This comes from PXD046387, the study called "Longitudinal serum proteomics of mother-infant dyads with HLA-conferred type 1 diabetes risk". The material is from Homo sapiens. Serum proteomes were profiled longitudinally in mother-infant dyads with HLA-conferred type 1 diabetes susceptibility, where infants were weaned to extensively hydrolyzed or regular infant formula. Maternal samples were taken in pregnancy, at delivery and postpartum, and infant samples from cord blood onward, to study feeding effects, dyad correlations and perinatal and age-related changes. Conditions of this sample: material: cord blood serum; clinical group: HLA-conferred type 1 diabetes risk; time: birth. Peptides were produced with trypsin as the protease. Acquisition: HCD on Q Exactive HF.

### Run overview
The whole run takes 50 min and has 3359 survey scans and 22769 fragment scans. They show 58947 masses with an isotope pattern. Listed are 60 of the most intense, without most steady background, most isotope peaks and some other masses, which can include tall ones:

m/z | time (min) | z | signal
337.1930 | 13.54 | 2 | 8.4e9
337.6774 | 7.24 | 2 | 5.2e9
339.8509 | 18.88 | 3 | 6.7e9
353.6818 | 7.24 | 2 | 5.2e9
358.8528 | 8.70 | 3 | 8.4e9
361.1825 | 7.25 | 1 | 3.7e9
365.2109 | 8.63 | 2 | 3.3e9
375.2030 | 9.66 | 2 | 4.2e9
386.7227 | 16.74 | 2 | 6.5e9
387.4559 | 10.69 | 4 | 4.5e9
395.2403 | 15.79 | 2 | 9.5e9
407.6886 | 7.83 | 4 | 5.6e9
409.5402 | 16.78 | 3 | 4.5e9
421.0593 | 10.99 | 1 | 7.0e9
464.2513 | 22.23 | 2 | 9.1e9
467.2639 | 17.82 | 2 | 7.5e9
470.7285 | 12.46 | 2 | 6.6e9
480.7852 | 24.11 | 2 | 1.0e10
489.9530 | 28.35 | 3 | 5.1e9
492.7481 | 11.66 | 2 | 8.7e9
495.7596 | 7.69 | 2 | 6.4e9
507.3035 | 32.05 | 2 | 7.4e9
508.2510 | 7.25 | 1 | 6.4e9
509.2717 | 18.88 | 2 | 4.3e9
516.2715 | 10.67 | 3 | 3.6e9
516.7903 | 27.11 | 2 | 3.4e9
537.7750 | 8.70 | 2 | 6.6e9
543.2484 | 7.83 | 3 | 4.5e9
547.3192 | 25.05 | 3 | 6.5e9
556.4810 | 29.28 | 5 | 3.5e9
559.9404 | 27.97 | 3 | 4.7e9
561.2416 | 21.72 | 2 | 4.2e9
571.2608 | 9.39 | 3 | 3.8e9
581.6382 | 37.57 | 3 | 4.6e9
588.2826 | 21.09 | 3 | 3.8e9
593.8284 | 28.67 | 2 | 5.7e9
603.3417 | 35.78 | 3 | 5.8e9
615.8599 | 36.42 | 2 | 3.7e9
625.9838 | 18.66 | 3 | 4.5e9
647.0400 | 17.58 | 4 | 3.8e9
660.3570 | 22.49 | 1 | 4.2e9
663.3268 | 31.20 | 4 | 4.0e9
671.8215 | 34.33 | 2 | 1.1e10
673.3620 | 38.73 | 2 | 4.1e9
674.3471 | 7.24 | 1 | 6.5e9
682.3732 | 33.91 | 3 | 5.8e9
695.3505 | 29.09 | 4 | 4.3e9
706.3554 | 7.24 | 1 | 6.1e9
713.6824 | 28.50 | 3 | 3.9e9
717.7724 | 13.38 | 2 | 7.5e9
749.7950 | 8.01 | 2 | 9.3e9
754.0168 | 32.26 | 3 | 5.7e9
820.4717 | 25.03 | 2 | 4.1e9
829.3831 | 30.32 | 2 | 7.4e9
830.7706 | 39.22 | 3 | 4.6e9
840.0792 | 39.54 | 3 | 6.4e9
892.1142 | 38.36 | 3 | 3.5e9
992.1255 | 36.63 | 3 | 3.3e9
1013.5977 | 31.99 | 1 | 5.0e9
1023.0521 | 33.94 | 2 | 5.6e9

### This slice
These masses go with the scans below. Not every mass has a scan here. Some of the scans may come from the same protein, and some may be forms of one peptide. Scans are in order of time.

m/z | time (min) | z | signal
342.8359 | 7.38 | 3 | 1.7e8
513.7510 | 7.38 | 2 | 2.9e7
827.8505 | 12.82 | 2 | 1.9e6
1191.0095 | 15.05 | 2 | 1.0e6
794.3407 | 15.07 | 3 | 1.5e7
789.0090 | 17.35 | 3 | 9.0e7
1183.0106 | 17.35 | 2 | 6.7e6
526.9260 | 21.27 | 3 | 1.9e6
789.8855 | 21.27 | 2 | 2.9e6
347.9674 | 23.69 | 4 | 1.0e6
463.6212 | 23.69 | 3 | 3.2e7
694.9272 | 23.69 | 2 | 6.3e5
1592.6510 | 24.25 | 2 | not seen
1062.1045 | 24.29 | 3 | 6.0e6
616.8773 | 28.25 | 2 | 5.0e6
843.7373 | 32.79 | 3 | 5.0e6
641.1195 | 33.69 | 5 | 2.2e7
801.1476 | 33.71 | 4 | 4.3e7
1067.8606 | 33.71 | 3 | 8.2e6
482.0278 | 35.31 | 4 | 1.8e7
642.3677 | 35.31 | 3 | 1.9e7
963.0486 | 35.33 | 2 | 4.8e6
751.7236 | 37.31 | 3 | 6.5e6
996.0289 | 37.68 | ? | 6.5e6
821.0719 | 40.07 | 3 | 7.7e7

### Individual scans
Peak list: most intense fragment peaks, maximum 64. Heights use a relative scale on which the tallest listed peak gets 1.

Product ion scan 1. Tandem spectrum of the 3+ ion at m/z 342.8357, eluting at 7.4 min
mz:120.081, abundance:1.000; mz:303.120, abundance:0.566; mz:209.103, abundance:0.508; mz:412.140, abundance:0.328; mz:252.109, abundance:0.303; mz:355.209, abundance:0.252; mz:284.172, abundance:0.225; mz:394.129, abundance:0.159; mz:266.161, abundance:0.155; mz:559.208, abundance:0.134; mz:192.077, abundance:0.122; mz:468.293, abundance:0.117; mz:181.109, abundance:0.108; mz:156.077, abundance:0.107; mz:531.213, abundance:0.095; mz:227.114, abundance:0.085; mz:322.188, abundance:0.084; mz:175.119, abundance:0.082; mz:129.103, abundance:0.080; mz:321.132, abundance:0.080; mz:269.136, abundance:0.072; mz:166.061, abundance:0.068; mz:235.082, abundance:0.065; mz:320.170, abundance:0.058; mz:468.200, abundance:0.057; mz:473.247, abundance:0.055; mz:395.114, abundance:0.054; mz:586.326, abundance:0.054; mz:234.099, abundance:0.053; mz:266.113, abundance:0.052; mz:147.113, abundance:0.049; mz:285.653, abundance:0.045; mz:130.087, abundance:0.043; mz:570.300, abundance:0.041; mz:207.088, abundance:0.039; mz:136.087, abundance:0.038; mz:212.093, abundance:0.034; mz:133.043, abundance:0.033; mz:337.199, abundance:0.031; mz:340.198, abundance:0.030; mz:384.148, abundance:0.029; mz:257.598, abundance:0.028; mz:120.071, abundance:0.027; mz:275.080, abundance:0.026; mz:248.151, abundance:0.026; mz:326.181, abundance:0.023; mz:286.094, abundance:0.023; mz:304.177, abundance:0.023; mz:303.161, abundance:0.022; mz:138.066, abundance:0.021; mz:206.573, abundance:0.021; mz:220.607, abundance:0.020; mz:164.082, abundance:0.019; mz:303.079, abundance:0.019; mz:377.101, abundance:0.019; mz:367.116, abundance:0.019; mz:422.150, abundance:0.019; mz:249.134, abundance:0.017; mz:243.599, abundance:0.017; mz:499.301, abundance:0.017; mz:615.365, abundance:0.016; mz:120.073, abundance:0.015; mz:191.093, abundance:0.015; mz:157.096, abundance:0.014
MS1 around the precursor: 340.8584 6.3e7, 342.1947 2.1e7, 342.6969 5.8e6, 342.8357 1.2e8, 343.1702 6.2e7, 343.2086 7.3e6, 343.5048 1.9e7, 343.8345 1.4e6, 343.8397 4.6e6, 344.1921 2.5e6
Peak annotations:
120.081  immonium F
209.103  internal-AH
412.140  b3
252.109  b2
355.209  y3
284.172  y2
394.129  b3-H2O
266.161  y2-H2O
559.208  b4
468.293  y4
181.109  internal-AH-CO
531.213  a4
322.188  internal-LAH
129.103  y1-H2O
235.082  b2-NH3
395.114  b3-NH3
234.099  b2-H2O
147.113  y1
130.087  y1-NH3
133.043  immonium C(cam)
337.199  y3-H2O
384.148  a3
275.080  internal-NC(cam)
206.573  b3²⁺
422.150  internal-NC(cam)F
615.365  y5
Call: HNC(cam)FLAHK
Match confidence: 0.99
From: Alpha-fetoprotein (AFP, P02771)

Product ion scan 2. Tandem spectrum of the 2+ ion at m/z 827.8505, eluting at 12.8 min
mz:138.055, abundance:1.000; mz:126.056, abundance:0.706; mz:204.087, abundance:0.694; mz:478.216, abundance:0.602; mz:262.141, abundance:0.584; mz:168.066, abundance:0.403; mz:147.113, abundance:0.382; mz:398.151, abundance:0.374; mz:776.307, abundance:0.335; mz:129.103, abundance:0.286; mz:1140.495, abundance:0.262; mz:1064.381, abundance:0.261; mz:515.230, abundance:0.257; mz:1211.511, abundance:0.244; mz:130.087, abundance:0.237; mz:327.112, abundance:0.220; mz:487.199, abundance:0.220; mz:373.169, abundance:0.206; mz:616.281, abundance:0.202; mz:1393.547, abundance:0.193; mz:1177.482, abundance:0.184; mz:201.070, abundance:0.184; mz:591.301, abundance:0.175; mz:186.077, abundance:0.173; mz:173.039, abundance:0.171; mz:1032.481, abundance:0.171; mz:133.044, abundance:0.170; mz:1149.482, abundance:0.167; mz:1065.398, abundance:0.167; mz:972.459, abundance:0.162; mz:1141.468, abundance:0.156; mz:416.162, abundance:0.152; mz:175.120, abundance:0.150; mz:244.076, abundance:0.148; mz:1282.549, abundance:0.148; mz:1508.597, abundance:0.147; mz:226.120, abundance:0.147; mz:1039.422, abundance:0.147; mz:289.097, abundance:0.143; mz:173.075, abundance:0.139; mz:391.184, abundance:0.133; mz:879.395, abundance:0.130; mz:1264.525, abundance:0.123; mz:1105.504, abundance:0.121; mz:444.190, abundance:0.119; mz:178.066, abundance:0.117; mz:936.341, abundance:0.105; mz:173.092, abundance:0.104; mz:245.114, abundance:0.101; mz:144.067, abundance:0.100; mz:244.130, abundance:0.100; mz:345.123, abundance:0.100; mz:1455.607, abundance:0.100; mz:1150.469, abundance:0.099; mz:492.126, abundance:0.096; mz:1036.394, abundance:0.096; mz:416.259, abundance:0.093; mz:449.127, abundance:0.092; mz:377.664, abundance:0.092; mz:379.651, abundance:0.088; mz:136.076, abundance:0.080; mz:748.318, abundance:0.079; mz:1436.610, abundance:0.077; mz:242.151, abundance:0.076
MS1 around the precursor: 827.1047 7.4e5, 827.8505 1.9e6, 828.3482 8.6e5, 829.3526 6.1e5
Peak annotations:
478.216  y4
262.141  y2
147.113  y1
776.307  b8
129.103  y1-H2O
515.230  b6
1211.511  y10
130.087  y1-NH3
373.169  y3-H2O
616.281  b7
1393.547  b13
1177.482  b11
201.070  b2-H2O
591.301  y5
133.044  immonium C(cam)
1149.482  a11
1282.549  y11
1508.597  b14
226.120  b3-CH4SO
1039.422  y8
289.097  internal-C(cam)Q
391.184  y3
879.395  y7
1264.525  b12
444.190  b5
936.341  b9
173.092  internal-AT
245.114  y2-NH3
244.130  y2-H2O
449.127  internal-C(cam)C(cam)Q
748.318  a8
1436.610  y13
242.151  internal-QL
Call: M(ox)AAT(-h2o)AATC(cam)C(cam)QLSEDK
Match confidence: 0.70
Other candidates: other 0.30
From: Alpha-fetoprotein (AFP, P02771), if the peptide is right

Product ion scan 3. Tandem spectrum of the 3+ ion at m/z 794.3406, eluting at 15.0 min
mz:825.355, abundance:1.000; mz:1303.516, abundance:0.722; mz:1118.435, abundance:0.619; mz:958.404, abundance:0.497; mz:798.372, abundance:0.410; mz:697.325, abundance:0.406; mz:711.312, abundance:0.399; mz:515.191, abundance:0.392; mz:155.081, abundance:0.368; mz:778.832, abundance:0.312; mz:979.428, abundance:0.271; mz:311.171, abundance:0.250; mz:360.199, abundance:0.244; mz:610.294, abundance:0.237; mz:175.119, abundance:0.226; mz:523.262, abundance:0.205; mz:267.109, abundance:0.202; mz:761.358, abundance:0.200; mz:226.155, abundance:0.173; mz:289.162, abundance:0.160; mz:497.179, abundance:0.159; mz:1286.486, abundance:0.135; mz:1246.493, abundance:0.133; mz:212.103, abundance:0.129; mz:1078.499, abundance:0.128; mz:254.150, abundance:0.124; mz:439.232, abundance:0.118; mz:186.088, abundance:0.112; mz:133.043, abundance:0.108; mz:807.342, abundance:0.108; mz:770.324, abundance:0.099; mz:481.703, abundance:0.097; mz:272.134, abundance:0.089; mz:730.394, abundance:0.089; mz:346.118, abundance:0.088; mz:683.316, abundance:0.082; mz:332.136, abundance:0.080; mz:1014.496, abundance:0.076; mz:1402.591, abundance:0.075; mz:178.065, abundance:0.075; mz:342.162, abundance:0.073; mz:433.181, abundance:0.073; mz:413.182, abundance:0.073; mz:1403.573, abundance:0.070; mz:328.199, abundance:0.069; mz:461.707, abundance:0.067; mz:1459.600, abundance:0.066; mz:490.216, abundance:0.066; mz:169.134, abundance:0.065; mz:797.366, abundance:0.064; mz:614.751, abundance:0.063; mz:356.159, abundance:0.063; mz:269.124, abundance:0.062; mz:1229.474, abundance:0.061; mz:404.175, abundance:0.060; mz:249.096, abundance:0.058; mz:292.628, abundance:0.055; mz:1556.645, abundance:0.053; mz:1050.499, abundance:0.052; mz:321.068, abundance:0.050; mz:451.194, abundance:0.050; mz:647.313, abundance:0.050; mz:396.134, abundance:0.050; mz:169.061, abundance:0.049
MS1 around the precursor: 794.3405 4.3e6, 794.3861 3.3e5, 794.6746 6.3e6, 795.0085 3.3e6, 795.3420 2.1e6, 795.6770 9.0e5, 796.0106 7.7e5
Peak annotations:
825.355  b7
1303.516  y11
1118.435  y9
958.404  y8
798.372  y7
697.325  y6
711.312  b6
515.191  b4
155.081  internal-PG
778.832  y14²⁺
979.428  b9
311.171  internal-PVN
360.199  y3
610.294  y5
175.119  y1
523.262  y4
267.109  b2
761.358  b7-CH4SO
289.162  y2
497.179  b4-H2O
1286.486  y11-NH3
1246.493  y10
212.103  internal-NP
1078.499  b10
254.150  internal-PGV
439.232  internal-PGVGQ
186.088  internal-GQ
133.043  immonium C(cam)
807.342  b7-H2O
770.324  y14-NH3²⁺
481.703  b9-NH3²⁺
272.134  y2-NH3
346.118  internal-GQC(cam)
683.316  a6
1014.496  b10-CH4SO
1402.591  y12
413.182  b7²⁺
461.707  b8²⁺
1459.600  y13
490.216  b9²⁺
797.366  a7
614.751  y10-H2O²⁺
356.159  b6²⁺
269.124  internal-NPG
1229.474  y10-NH3
404.175  b7-H2O²⁺
249.096  b2-H2O
1556.645  y14
1050.499  a10
321.068  internal-C(cam)C(cam)
451.194  b4-CH4SO
647.313  b6-CH4SO
396.134  b3-H2O
Call: HEM(ox)TPVNPGVGQC(cam)C(cam)TSSYANR
Match confidence: 0.99
From: Alpha-fetoprotein (AFP, P02771)

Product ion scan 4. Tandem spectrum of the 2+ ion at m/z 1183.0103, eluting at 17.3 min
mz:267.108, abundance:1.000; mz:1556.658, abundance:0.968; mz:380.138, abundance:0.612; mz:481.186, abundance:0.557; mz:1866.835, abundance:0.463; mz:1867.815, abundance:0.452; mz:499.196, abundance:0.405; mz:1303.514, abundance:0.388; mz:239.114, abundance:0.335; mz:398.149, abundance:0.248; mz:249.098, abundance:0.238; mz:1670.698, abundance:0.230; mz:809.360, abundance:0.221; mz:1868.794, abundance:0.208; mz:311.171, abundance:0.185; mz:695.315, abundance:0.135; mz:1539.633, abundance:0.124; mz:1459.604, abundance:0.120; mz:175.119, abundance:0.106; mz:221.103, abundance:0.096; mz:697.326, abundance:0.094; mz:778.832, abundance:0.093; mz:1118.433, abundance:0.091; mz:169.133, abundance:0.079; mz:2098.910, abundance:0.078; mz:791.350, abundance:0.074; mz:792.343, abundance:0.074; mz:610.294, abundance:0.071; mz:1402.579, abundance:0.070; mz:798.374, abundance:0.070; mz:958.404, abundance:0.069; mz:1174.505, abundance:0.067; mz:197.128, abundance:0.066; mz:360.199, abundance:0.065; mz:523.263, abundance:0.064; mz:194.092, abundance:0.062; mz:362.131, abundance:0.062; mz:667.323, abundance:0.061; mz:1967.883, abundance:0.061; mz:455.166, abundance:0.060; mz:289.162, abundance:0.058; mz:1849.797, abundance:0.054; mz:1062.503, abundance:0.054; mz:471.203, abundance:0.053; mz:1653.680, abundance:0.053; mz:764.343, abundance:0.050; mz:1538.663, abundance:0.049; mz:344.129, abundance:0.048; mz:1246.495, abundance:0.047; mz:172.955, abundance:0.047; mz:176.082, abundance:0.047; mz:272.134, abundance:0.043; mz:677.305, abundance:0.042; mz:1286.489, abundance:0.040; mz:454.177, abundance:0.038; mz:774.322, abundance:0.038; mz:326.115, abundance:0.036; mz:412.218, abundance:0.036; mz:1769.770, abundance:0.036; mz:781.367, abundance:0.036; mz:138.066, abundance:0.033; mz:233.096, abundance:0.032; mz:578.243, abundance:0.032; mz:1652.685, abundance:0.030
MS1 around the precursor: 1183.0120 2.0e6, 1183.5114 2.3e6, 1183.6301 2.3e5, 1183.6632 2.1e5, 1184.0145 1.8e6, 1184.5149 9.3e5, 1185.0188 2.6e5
Relative to scan 3, this peptide measures about 15.99 Da lighter. The peaks in common include that scan's y8, y9, y10, y11, y12, y13, y14 and y14²⁺. Shifted by that mass: that scan's b4 to 499.196, b6 to 695.315, b7 to 809.360, b10 to 1062.503.
Peak annotations:
267.108  b2
1556.658  y14
380.138  b3-H2O
481.186  b4-H2O
1866.835  y17
499.196  b4
1303.514  y11
239.114  a2
398.149  b3
249.098  b2-H2O
1670.698  y15
809.360  b7
311.171  internal-PVN
695.315  b6
1539.633  y14-NH3
1459.604  y13
175.119  y1
697.326  y6
778.832  y14²⁺
1118.433  y9
169.133  internal-PV-CO
2098.910  y19
791.350  b7-H2O
610.294  y5
1402.579  y12
798.374  y7
958.404  y8
1174.505  prec-NH3²⁺
197.128  internal-PV
360.199  y3
523.263  y4
667.323  a6
1967.883  y18
289.162  y2
1849.797  y17-NH3
1062.503  b10
471.203  a4
1653.680  y15-NH3
1246.495  y10
272.134  y2-NH3
677.305  b6-H2O
1286.489  y11-NH3
412.218  internal-TPVN
1769.770  y16
781.367  a7
233.096  internal-MT
578.243  b5-H2O
1652.685  y15-H2O
Call: HEMTPVNPGVGQC(cam)C(cam)TSSYANR
Match confidence: 0.99
From: Alpha-fetoprotein (AFP, P02771)

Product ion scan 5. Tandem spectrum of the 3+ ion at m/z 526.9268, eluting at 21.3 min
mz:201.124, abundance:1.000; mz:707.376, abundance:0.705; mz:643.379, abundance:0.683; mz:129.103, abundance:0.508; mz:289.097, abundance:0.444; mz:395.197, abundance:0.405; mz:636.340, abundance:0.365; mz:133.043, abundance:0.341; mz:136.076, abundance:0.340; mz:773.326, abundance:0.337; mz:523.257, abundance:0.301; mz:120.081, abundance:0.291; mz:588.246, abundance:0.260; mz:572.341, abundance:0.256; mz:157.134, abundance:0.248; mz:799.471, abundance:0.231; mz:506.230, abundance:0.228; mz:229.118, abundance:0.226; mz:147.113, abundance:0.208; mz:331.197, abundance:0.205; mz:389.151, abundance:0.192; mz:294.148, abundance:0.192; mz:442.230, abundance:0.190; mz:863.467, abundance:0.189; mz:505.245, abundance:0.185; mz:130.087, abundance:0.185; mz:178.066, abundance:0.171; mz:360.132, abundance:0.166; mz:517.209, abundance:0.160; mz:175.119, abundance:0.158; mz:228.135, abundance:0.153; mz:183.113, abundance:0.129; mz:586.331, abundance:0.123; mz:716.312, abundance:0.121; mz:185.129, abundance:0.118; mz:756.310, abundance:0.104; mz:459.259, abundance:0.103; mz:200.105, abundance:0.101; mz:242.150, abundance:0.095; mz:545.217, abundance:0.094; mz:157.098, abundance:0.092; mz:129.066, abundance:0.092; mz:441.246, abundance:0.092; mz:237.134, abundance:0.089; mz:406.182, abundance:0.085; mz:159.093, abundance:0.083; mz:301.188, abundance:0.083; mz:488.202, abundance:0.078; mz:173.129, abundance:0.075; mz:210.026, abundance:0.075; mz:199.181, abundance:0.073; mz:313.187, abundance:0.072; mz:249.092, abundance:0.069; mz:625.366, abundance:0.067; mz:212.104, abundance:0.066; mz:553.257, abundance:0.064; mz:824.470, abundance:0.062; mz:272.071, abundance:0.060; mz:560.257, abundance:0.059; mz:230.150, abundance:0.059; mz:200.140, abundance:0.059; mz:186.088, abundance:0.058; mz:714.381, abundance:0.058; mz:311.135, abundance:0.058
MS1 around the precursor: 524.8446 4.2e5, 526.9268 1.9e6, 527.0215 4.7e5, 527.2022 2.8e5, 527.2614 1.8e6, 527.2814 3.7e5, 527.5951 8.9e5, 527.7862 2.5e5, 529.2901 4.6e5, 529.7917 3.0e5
Peak annotations:
201.124  a2
707.376  y6
643.379  y6-CH4SO
129.103  y1-H2O
289.097  internal-C(cam)Q
395.197  y3
636.340  y5
133.043  immonium C(cam)
773.326  b7
523.257  y4
588.246  b5
572.341  y5-CH4SO
157.134  internal-AL-CO
799.471  y8-CH4SO
506.230  y4-NH3
229.118  b2
147.113  y1
331.197  y3-CH4SO
389.151  b3
294.148  y2
863.467  y8
505.245  y4-H2O
130.087  y1-NH3
360.132  internal-C(cam)QA
517.209  b4
228.135  internal-GVA
185.129  internal-AL
459.259  y4-CH4SO
200.105  internal-QA
242.150  internal-LQ
157.098  internal-GV
313.187  internal-ALQ
249.092  internal-TM(ox)
230.150  y2-CH4SO
186.088  internal-QG
Call: DLC(cam)QAQGVALQTM(ox)K
Match confidence: 0.99
From: Alpha-fetoprotein (AFP, P02771)

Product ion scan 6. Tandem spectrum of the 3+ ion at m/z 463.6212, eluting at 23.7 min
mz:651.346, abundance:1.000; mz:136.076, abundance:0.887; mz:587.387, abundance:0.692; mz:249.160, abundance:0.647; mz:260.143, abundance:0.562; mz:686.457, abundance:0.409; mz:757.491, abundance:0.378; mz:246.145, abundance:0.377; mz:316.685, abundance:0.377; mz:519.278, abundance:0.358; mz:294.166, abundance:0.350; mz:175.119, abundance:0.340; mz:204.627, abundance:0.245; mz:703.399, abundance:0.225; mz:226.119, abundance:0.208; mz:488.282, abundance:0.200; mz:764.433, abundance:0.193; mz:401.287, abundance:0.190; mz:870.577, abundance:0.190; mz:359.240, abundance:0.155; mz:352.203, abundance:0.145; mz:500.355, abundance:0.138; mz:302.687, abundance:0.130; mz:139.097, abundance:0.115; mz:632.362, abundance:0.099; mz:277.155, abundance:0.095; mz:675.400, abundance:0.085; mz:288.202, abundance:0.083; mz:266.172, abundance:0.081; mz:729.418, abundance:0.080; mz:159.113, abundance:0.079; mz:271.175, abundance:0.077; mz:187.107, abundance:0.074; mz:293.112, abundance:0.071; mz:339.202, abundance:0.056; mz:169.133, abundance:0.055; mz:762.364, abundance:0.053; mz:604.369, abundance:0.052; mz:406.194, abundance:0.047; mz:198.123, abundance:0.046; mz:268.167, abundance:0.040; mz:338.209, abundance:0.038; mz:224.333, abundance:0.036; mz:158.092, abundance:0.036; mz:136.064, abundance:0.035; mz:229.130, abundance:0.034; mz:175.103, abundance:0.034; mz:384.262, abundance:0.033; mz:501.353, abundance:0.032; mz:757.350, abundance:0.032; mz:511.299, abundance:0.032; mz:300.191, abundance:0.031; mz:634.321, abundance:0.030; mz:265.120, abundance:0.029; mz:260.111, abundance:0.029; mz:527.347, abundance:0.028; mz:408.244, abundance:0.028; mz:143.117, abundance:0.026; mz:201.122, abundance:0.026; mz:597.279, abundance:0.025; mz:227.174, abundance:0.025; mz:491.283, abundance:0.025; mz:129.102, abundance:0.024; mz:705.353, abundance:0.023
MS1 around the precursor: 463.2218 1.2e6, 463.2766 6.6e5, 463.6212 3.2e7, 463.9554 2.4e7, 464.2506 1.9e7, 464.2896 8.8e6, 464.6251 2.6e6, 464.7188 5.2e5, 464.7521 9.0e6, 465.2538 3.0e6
Peak annotations:
587.387  y5
260.143  b4²⁺
686.457  y6
757.491  y7
316.685  b5²⁺
519.278  b4
294.166  b2
175.119  y1
703.399  b6
226.119  internal-PQ
401.287  y3
870.577  y8
352.203  b6²⁺
500.355  y4
632.362  b5
675.400  a6
288.202  y2
266.172  a2
271.175  y2-NH3
187.107  b3-H2O²⁺
339.202  internal-PQL
604.369  a5
198.123  internal-PQ-CO
158.092  y1-NH3
384.262  y3-NH3
300.191  internal-SVI
227.174  internal-IL
491.283  a4
Call: RHPQLAVSVILR
Match confidence: 0.99
From: Alpha-fetoprotein (AFP, P02771)
Probable second peptide in the scan: YLYEIAR (2+), giving b2 277.155, y3 359.240, y4 488.282, y5 651.346, y6 764.433

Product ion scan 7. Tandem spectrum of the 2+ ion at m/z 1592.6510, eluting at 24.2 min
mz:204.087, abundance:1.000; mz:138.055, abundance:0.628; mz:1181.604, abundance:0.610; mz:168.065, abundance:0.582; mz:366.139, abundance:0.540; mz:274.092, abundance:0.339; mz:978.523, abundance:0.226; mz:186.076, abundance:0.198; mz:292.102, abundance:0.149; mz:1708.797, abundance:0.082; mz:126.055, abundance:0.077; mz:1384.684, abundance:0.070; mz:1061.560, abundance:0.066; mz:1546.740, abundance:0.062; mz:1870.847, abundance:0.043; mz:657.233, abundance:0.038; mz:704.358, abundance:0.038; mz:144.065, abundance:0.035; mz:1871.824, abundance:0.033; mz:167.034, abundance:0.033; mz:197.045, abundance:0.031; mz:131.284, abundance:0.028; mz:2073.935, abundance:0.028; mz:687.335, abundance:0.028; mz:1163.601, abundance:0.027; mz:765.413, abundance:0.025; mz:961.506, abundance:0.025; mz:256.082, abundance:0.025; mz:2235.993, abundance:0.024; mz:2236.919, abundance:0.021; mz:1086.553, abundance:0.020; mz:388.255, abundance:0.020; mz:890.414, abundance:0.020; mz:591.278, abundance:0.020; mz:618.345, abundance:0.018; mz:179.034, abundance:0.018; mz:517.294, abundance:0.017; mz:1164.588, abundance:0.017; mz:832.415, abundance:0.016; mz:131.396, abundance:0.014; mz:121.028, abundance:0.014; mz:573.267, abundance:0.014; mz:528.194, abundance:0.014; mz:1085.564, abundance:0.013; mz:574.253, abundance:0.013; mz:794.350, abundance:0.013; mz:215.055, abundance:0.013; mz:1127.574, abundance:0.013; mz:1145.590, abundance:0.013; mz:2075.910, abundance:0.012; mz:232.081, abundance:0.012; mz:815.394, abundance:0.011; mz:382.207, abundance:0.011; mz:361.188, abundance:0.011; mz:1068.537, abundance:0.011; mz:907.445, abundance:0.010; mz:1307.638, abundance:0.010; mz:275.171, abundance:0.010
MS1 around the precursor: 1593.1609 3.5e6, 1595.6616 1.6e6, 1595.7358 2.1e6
Peak annotations:
204.087  ox HexNAc
138.055  ox HexNAc fragment
1181.604  Y1
168.065  ox HexNAc-2H2O
366.139  ox HexHexNAc
274.092  ox NeuAc-H2O
978.523  Y0
186.076  ox HexNAc-H2O
292.102  ox NeuAc
1708.797  Y4
1384.684  Y2
1546.740  Y3
1870.847  Y5
657.233  ox HexHexNAcNeuAc
704.358  b6
144.065  ox HexNAc fragment
687.335  b6-NH3
765.413  y6
388.255  y3
591.278  b5
618.345  y5
517.294  y4
832.415  b7
573.267  b5-H2O
528.194  ox Hex2HexNAc
574.253  b5-NH3
815.394  b7-NH3
361.188  b3
275.171  y2
Call: VN(HexNAc4Hex5NeuAc2)FTEIQK as its M+1 isotope
Match confidence: 0.90
From: Alpha-fetoprotein (AFP, P02771)

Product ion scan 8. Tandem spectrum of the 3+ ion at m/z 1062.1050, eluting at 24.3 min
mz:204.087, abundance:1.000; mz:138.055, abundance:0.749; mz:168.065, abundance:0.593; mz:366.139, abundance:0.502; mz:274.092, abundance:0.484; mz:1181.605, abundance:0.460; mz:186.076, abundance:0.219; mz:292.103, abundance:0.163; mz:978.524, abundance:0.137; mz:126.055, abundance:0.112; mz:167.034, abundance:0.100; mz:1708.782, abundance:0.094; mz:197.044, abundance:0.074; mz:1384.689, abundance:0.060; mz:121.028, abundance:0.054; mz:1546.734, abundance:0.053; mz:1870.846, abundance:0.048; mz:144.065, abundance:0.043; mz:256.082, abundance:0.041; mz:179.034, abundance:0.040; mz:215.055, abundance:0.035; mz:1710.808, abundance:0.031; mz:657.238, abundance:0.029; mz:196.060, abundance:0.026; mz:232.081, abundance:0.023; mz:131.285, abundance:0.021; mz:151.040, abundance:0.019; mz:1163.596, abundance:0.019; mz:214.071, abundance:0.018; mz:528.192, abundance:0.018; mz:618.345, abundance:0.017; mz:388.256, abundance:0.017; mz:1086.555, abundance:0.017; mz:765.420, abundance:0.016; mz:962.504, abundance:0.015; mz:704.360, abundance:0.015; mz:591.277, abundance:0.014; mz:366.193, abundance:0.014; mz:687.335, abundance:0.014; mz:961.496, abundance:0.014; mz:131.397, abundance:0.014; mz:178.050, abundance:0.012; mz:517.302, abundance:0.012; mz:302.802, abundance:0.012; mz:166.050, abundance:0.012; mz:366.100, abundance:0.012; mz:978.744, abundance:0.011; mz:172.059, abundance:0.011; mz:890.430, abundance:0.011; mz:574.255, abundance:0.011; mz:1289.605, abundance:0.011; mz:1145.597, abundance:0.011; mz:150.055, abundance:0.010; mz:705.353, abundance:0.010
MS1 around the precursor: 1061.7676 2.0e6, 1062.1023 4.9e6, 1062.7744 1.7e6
Peak annotations:
204.087  ox HexNAc
138.055  ox HexNAc fragment
168.065  ox HexNAc-2H2O
366.139  ox HexHexNAc
274.092  ox NeuAc-H2O
1181.605  Y1
186.076  ox HexNAc-H2O
292.103  ox NeuAc
978.524  Y0
1708.782  Y4
1384.689  Y2
1546.734  Y3
1870.846  Y5
144.065  ox HexNAc fragment
657.238  ox HexHexNAcNeuAc
528.192  ox Hex2HexNAc
618.345  y5
388.256  y3
765.420  y6
704.360  b6
591.277  b5
687.335  b6-NH3
517.302  y4
574.255  b5-NH3
Call: VN(HexNAc4Hex5NeuAc2)FTEIQK as its M+1 isotope
Match confidence: 0.90
From: Alpha-fetoprotein (AFP, P02771)

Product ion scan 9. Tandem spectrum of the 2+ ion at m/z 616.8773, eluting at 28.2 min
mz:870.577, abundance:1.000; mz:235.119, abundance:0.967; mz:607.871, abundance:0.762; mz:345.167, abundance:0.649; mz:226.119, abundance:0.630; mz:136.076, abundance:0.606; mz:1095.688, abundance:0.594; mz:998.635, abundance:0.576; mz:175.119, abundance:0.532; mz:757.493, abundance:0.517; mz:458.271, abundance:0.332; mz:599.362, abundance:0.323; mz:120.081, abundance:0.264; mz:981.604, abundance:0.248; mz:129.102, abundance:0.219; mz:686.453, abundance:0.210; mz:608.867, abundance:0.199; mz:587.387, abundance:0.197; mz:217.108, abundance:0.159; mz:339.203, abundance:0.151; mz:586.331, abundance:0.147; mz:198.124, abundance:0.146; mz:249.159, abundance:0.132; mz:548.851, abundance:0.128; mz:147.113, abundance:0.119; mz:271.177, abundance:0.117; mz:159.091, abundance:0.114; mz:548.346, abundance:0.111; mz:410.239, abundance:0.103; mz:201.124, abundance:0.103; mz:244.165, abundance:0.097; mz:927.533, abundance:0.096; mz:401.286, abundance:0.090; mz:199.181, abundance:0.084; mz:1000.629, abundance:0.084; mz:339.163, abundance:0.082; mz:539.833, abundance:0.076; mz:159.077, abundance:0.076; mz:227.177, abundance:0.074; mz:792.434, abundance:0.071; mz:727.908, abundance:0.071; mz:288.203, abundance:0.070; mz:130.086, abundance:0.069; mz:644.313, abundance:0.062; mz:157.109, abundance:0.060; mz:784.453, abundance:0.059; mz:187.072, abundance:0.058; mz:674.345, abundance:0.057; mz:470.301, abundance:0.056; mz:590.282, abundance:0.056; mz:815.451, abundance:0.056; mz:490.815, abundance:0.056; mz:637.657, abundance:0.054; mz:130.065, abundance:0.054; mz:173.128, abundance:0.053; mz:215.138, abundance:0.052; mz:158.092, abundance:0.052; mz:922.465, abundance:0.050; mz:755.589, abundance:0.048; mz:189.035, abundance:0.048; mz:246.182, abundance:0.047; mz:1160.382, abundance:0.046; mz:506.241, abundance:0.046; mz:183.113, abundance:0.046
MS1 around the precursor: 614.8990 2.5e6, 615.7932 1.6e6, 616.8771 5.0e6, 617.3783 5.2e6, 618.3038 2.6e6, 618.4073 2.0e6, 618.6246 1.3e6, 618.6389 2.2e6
Against scan 6, this peptide measures about 156.10 Da lighter. Shared peaks include scan 6's y1, y2, y3, y5, y6, y7 and y8.
Peak annotations:
870.577  y8
235.119  b2
607.871  prec-H2O²⁺
345.167  b3-H2O
226.119  internal-PQ
1095.688  y10
998.635  y9
175.119  y1
757.493  y7
981.604  y9-NH3
686.453  y6
587.387  y5
217.108  b2-H2O
339.203  internal-PQL
198.124  internal-PQ-CO
548.851  y10²⁺ 13C
271.177  y2-NH3
548.346  y10²⁺
410.239  internal-PQLA
927.533  b9-H2O
401.286  y3
199.181  internal-IL-CO
539.833  y10-NH3²⁺
227.177  internal-IL
288.203  y2
157.109  y1-H2O
490.815  y9-H2O²⁺
158.092  y1-NH3
Call: HPQLAVSVILR
Match confidence: 0.99
From: Alpha-fetoprotein (AFP, P02771)

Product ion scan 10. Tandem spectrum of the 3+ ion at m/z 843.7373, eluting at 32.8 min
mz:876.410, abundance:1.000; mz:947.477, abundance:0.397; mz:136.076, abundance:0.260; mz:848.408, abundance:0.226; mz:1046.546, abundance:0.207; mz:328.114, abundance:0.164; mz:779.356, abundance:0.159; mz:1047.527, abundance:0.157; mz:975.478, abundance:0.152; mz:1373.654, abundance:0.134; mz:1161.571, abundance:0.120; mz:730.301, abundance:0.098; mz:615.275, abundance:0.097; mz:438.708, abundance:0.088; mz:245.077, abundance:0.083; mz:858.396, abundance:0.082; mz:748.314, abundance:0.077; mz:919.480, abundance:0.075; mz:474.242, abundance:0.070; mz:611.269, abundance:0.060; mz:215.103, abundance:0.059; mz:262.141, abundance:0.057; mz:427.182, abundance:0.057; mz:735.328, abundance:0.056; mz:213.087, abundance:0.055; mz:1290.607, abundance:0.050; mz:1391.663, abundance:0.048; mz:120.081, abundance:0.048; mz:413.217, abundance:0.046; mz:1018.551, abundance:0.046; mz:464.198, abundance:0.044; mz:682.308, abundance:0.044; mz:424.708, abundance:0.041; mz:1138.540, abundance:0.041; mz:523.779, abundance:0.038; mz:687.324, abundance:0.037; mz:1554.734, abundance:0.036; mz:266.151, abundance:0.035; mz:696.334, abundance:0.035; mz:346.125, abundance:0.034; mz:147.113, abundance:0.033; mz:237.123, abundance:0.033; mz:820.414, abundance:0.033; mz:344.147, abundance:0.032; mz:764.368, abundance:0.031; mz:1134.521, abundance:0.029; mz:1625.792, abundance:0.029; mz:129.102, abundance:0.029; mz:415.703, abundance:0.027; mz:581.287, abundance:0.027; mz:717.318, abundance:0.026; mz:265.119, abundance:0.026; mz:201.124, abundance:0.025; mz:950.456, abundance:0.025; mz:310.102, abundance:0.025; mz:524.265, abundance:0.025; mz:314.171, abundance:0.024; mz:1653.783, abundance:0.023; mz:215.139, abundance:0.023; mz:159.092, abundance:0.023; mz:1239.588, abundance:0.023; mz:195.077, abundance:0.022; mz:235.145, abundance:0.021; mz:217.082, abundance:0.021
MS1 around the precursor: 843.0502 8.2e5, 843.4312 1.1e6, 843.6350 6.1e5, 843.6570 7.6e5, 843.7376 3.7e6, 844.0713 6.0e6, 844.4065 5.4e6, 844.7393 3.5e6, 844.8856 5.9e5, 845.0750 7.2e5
Peak annotations:
876.410  y8
947.477  b8
136.076  immonium Y
848.408  b7
1046.546  b9
328.114  internal-DET-H2O
779.356  y7
975.478  y9
1373.654  b12-H2O
1161.571  b10
615.275  internal-PPAFSD
438.708  y8²⁺
245.077  internal-DE
858.396  y8-H2O
919.480  a8
474.242  b8²⁺
611.269  y5
215.103  internal-VD
262.141  y2
735.328  b6
1290.607  b11
1391.663  b12
120.081  immonium F
413.217  internal-PPAF
1018.551  a9
464.198  y4
682.308  y6
424.708  b7²⁺
1138.540  y10
523.779  b9²⁺
687.324  b12-H2O²⁺
1554.734  b13
266.151  internal-PPA
696.334  b12²⁺
346.125  internal-DET
147.113  y1
237.123  internal-TY-CO
820.414  a7
344.147  internal-VDE
1625.792  a14
129.102  y1-H2O
415.703  b7-H2O²⁺
581.287  b10²⁺
717.318  b6-H2O
265.119  internal-TY
201.124  internal-SL
314.171  internal-VVD
1653.783  b14
1239.588  y11
217.082  internal-DE-CO
Call: RPC(cam)FSSLVVDETYVPPAFSDDK
Match confidence: 0.99
From: Alpha-fetoprotein (AFP, P02771)

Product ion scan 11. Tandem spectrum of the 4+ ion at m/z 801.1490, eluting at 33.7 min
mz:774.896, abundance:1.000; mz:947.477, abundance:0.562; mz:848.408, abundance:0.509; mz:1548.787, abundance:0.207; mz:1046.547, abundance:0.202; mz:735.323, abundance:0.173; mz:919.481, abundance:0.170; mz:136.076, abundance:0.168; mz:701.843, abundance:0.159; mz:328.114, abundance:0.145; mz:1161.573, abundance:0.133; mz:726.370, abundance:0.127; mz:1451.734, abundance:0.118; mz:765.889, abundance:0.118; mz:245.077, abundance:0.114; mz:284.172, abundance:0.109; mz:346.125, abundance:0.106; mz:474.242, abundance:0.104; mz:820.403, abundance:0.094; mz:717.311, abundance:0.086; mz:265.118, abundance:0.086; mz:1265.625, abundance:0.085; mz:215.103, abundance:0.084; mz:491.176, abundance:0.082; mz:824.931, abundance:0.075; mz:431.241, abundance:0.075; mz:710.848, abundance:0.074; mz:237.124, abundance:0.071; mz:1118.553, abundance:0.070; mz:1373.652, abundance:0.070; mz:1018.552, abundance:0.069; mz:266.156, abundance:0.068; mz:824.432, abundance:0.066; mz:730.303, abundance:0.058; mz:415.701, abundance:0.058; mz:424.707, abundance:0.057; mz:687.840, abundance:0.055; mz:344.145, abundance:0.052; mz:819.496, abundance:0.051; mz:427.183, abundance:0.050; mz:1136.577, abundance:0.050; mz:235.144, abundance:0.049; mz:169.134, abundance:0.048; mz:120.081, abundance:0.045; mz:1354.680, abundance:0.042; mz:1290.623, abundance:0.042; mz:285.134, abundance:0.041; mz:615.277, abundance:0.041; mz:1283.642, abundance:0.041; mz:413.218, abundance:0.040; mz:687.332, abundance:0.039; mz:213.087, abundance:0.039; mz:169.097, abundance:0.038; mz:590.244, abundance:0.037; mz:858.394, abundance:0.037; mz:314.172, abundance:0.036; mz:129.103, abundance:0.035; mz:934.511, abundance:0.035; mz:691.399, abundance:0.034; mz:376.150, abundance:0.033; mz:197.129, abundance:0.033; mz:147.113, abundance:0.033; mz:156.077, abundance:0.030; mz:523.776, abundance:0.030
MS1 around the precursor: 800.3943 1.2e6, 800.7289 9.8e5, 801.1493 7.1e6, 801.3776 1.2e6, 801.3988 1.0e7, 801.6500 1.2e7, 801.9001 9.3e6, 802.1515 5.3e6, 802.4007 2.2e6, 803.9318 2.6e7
Compared with scan 10, this peptide measures about 672.38 Da heavier. Shared peaks include scan 10's b7²⁺, b8, b8²⁺, b9, b9²⁺, b10, b11 and y1. Moved by the same mass: that scan's y2 to 934.511 (y7 here), y4 to 1136.577 (y9 here), y5 to 1283.642 (y10 here), y6 to 1354.680 (y11 here), y7 to 1451.734 (y12 here).
Peak annotations:
774.896  y13²⁺
947.477  b8
848.408  b7
1548.787  y13
1046.547  b9
735.323  b6
919.481  a8
136.076  immonium Y
328.114  internal-DET-H2O
1161.573  b10
726.370  y12²⁺
1451.734  y12
765.889  y13-H2O²⁺
245.077  internal-DE
284.172  y2
346.125  internal-DET
474.242  b8²⁺
717.311  b6-H2O
265.118  internal-TY
1265.625  y10-H2O
215.103  internal-VD
824.931  y14²⁺ 13C
431.241  y3
237.124  internal-TY-CO
1118.553  y9-H2O
1373.652  b12-H2O
1018.552  a9
824.432  y14²⁺
415.701  b7-H2O²⁺
424.707  b7²⁺
344.145  internal-VDE
819.496  y6
1136.577  y9
169.134  internal-VP-CO
120.081  immonium F
1354.680  y11
1290.623  b11
285.134  internal-FH
615.277  internal-PPAFSD
1283.642  y10
413.218  internal-PPAF
687.332  b12-H2O²⁺
169.097  internal-PA
314.172  internal-VVD
129.103  y1-H2O
934.511  y7
691.399  y5
197.129  internal-VP
147.113  y1
523.776  b9²⁺
Call: RPC(cam)FSSLVVDETYVPPAFSDDKFIFHK
Match confidence: 0.99
From: Alpha-fetoprotein (AFP, P02771)

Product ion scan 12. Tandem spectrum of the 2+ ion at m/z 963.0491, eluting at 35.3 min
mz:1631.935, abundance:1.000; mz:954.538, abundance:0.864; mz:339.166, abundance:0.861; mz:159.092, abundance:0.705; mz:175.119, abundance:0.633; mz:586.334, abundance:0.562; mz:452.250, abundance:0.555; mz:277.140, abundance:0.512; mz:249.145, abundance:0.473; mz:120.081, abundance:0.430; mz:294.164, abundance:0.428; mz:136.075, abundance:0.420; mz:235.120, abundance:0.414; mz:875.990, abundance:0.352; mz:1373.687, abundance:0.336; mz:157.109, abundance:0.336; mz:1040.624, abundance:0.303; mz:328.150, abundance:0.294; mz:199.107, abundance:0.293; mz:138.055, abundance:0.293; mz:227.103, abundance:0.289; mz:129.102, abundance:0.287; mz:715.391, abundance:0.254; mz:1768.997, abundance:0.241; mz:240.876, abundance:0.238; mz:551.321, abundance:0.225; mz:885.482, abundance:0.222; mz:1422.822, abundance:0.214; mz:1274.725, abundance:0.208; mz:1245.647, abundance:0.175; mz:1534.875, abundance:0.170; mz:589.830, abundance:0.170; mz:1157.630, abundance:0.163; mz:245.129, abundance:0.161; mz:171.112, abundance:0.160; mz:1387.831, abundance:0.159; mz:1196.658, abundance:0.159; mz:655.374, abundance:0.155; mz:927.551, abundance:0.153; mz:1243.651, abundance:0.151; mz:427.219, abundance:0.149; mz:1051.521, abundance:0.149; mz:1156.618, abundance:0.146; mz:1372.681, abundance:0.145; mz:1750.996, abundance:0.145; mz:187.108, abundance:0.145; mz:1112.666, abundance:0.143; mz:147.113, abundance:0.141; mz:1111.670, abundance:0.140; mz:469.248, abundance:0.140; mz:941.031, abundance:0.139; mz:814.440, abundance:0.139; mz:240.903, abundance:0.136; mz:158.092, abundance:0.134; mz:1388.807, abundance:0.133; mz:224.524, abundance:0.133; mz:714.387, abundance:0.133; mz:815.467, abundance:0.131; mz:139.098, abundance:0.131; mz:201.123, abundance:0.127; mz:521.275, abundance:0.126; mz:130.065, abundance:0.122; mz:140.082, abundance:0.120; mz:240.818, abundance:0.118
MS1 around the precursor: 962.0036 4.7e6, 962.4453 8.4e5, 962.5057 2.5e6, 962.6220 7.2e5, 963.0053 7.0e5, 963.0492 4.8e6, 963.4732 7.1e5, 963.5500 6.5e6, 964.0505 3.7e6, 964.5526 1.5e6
Peak annotations:
1631.935  y14
954.538  prec-NH3²⁺
159.092  immonium W
175.119  y1
277.140  b2-NH3
120.081  immonium F
294.164  b2
136.075  immonium Y
235.120  internal-HP
875.990  b15²⁺
157.109  y1-H2O
1040.624  y9
199.107  internal-PT
1768.997  y15
885.482  b7
1422.822  b12
1274.725  y11
1534.875  y13
589.830  b10-H2O²⁺
245.129  internal-PF
171.112  internal-PT-CO
1387.831  y12
1196.658  b10
655.374  b11²⁺
1750.996  b15
1112.666  y10 13C
1111.670  y10
814.440  b6
158.092  y1-NH3
521.275  internal-PFLY
Call: RHPFLYAPTILLWAAR
Match confidence: 0.99
From: Alpha-fetoprotein (AFP, P02771)

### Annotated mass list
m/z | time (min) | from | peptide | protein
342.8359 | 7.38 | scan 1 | HNC(cam)FLAHK | AFP
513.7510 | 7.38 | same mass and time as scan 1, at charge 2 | HNC(cam)FLAHK | AFP
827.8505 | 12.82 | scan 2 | M(ox)AAT(-h2o)AATC(cam)C(cam)QLSEDK (uncertain) | AFP, if the peptide is right
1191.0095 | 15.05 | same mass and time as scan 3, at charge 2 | HEM(ox)TPVNPGVGQC(cam)C(cam)TSSYANR | AFP
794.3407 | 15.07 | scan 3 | HEM(ox)TPVNPGVGQC(cam)C(cam)TSSYANR | AFP
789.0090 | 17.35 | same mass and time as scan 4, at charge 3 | HEMTPVNPGVGQC(cam)C(cam)TSSYANR | AFP
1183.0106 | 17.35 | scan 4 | HEMTPVNPGVGQC(cam)C(cam)TSSYANR | AFP
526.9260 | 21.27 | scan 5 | DLC(cam)QAQGVALQTM(ox)K | AFP
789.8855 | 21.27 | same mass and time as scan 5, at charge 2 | DLC(cam)QAQGVALQTM(ox)K | AFP
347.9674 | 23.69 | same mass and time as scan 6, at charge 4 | RHPQLAVSVILR | AFP
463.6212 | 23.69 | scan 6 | RHPQLAVSVILR | AFP
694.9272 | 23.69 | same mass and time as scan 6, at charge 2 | RHPQLAVSVILR | AFP
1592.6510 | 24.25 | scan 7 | VN(HexNAc4Hex5NeuAc2)FTEIQK as its M+1 isotope | AFP
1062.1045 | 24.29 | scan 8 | VN(HexNAc4Hex5NeuAc2)FTEIQK as its M+1 isotope | AFP
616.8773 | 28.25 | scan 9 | HPQLAVSVILR | AFP
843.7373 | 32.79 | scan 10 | RPC(cam)FSSLVVDETYVPPAFSDDK | AFP
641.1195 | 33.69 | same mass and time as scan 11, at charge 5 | RPC(cam)FSSLVVDETYVPPAFSDDKFIFHK | AFP
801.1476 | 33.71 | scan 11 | RPC(cam)FSSLVVDETYVPPAFSDDKFIFHK | AFP
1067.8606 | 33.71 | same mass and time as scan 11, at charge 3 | RPC(cam)FSSLVVDETYVPPAFSDDKFIFHK | AFP
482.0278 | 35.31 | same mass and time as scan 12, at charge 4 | RHPFLYAPTILLWAAR | AFP
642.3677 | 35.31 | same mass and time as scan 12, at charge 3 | RHPFLYAPTILLWAAR | AFP
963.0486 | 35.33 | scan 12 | RHPFLYAPTILLWAAR | AFP
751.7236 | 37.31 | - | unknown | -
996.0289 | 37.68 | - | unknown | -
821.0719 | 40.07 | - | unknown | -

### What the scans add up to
- Scans 1, 3, 4, 5, 6, 7, 8, 9, 10, 11 and 12: 9 peptides of Alpha-fetoprotein (AFP, P02771). These scans cover residues 122-129, 169-184, 250-257, 361-372 and 488-549 of its 609 residues. Scan 2 may belong here too.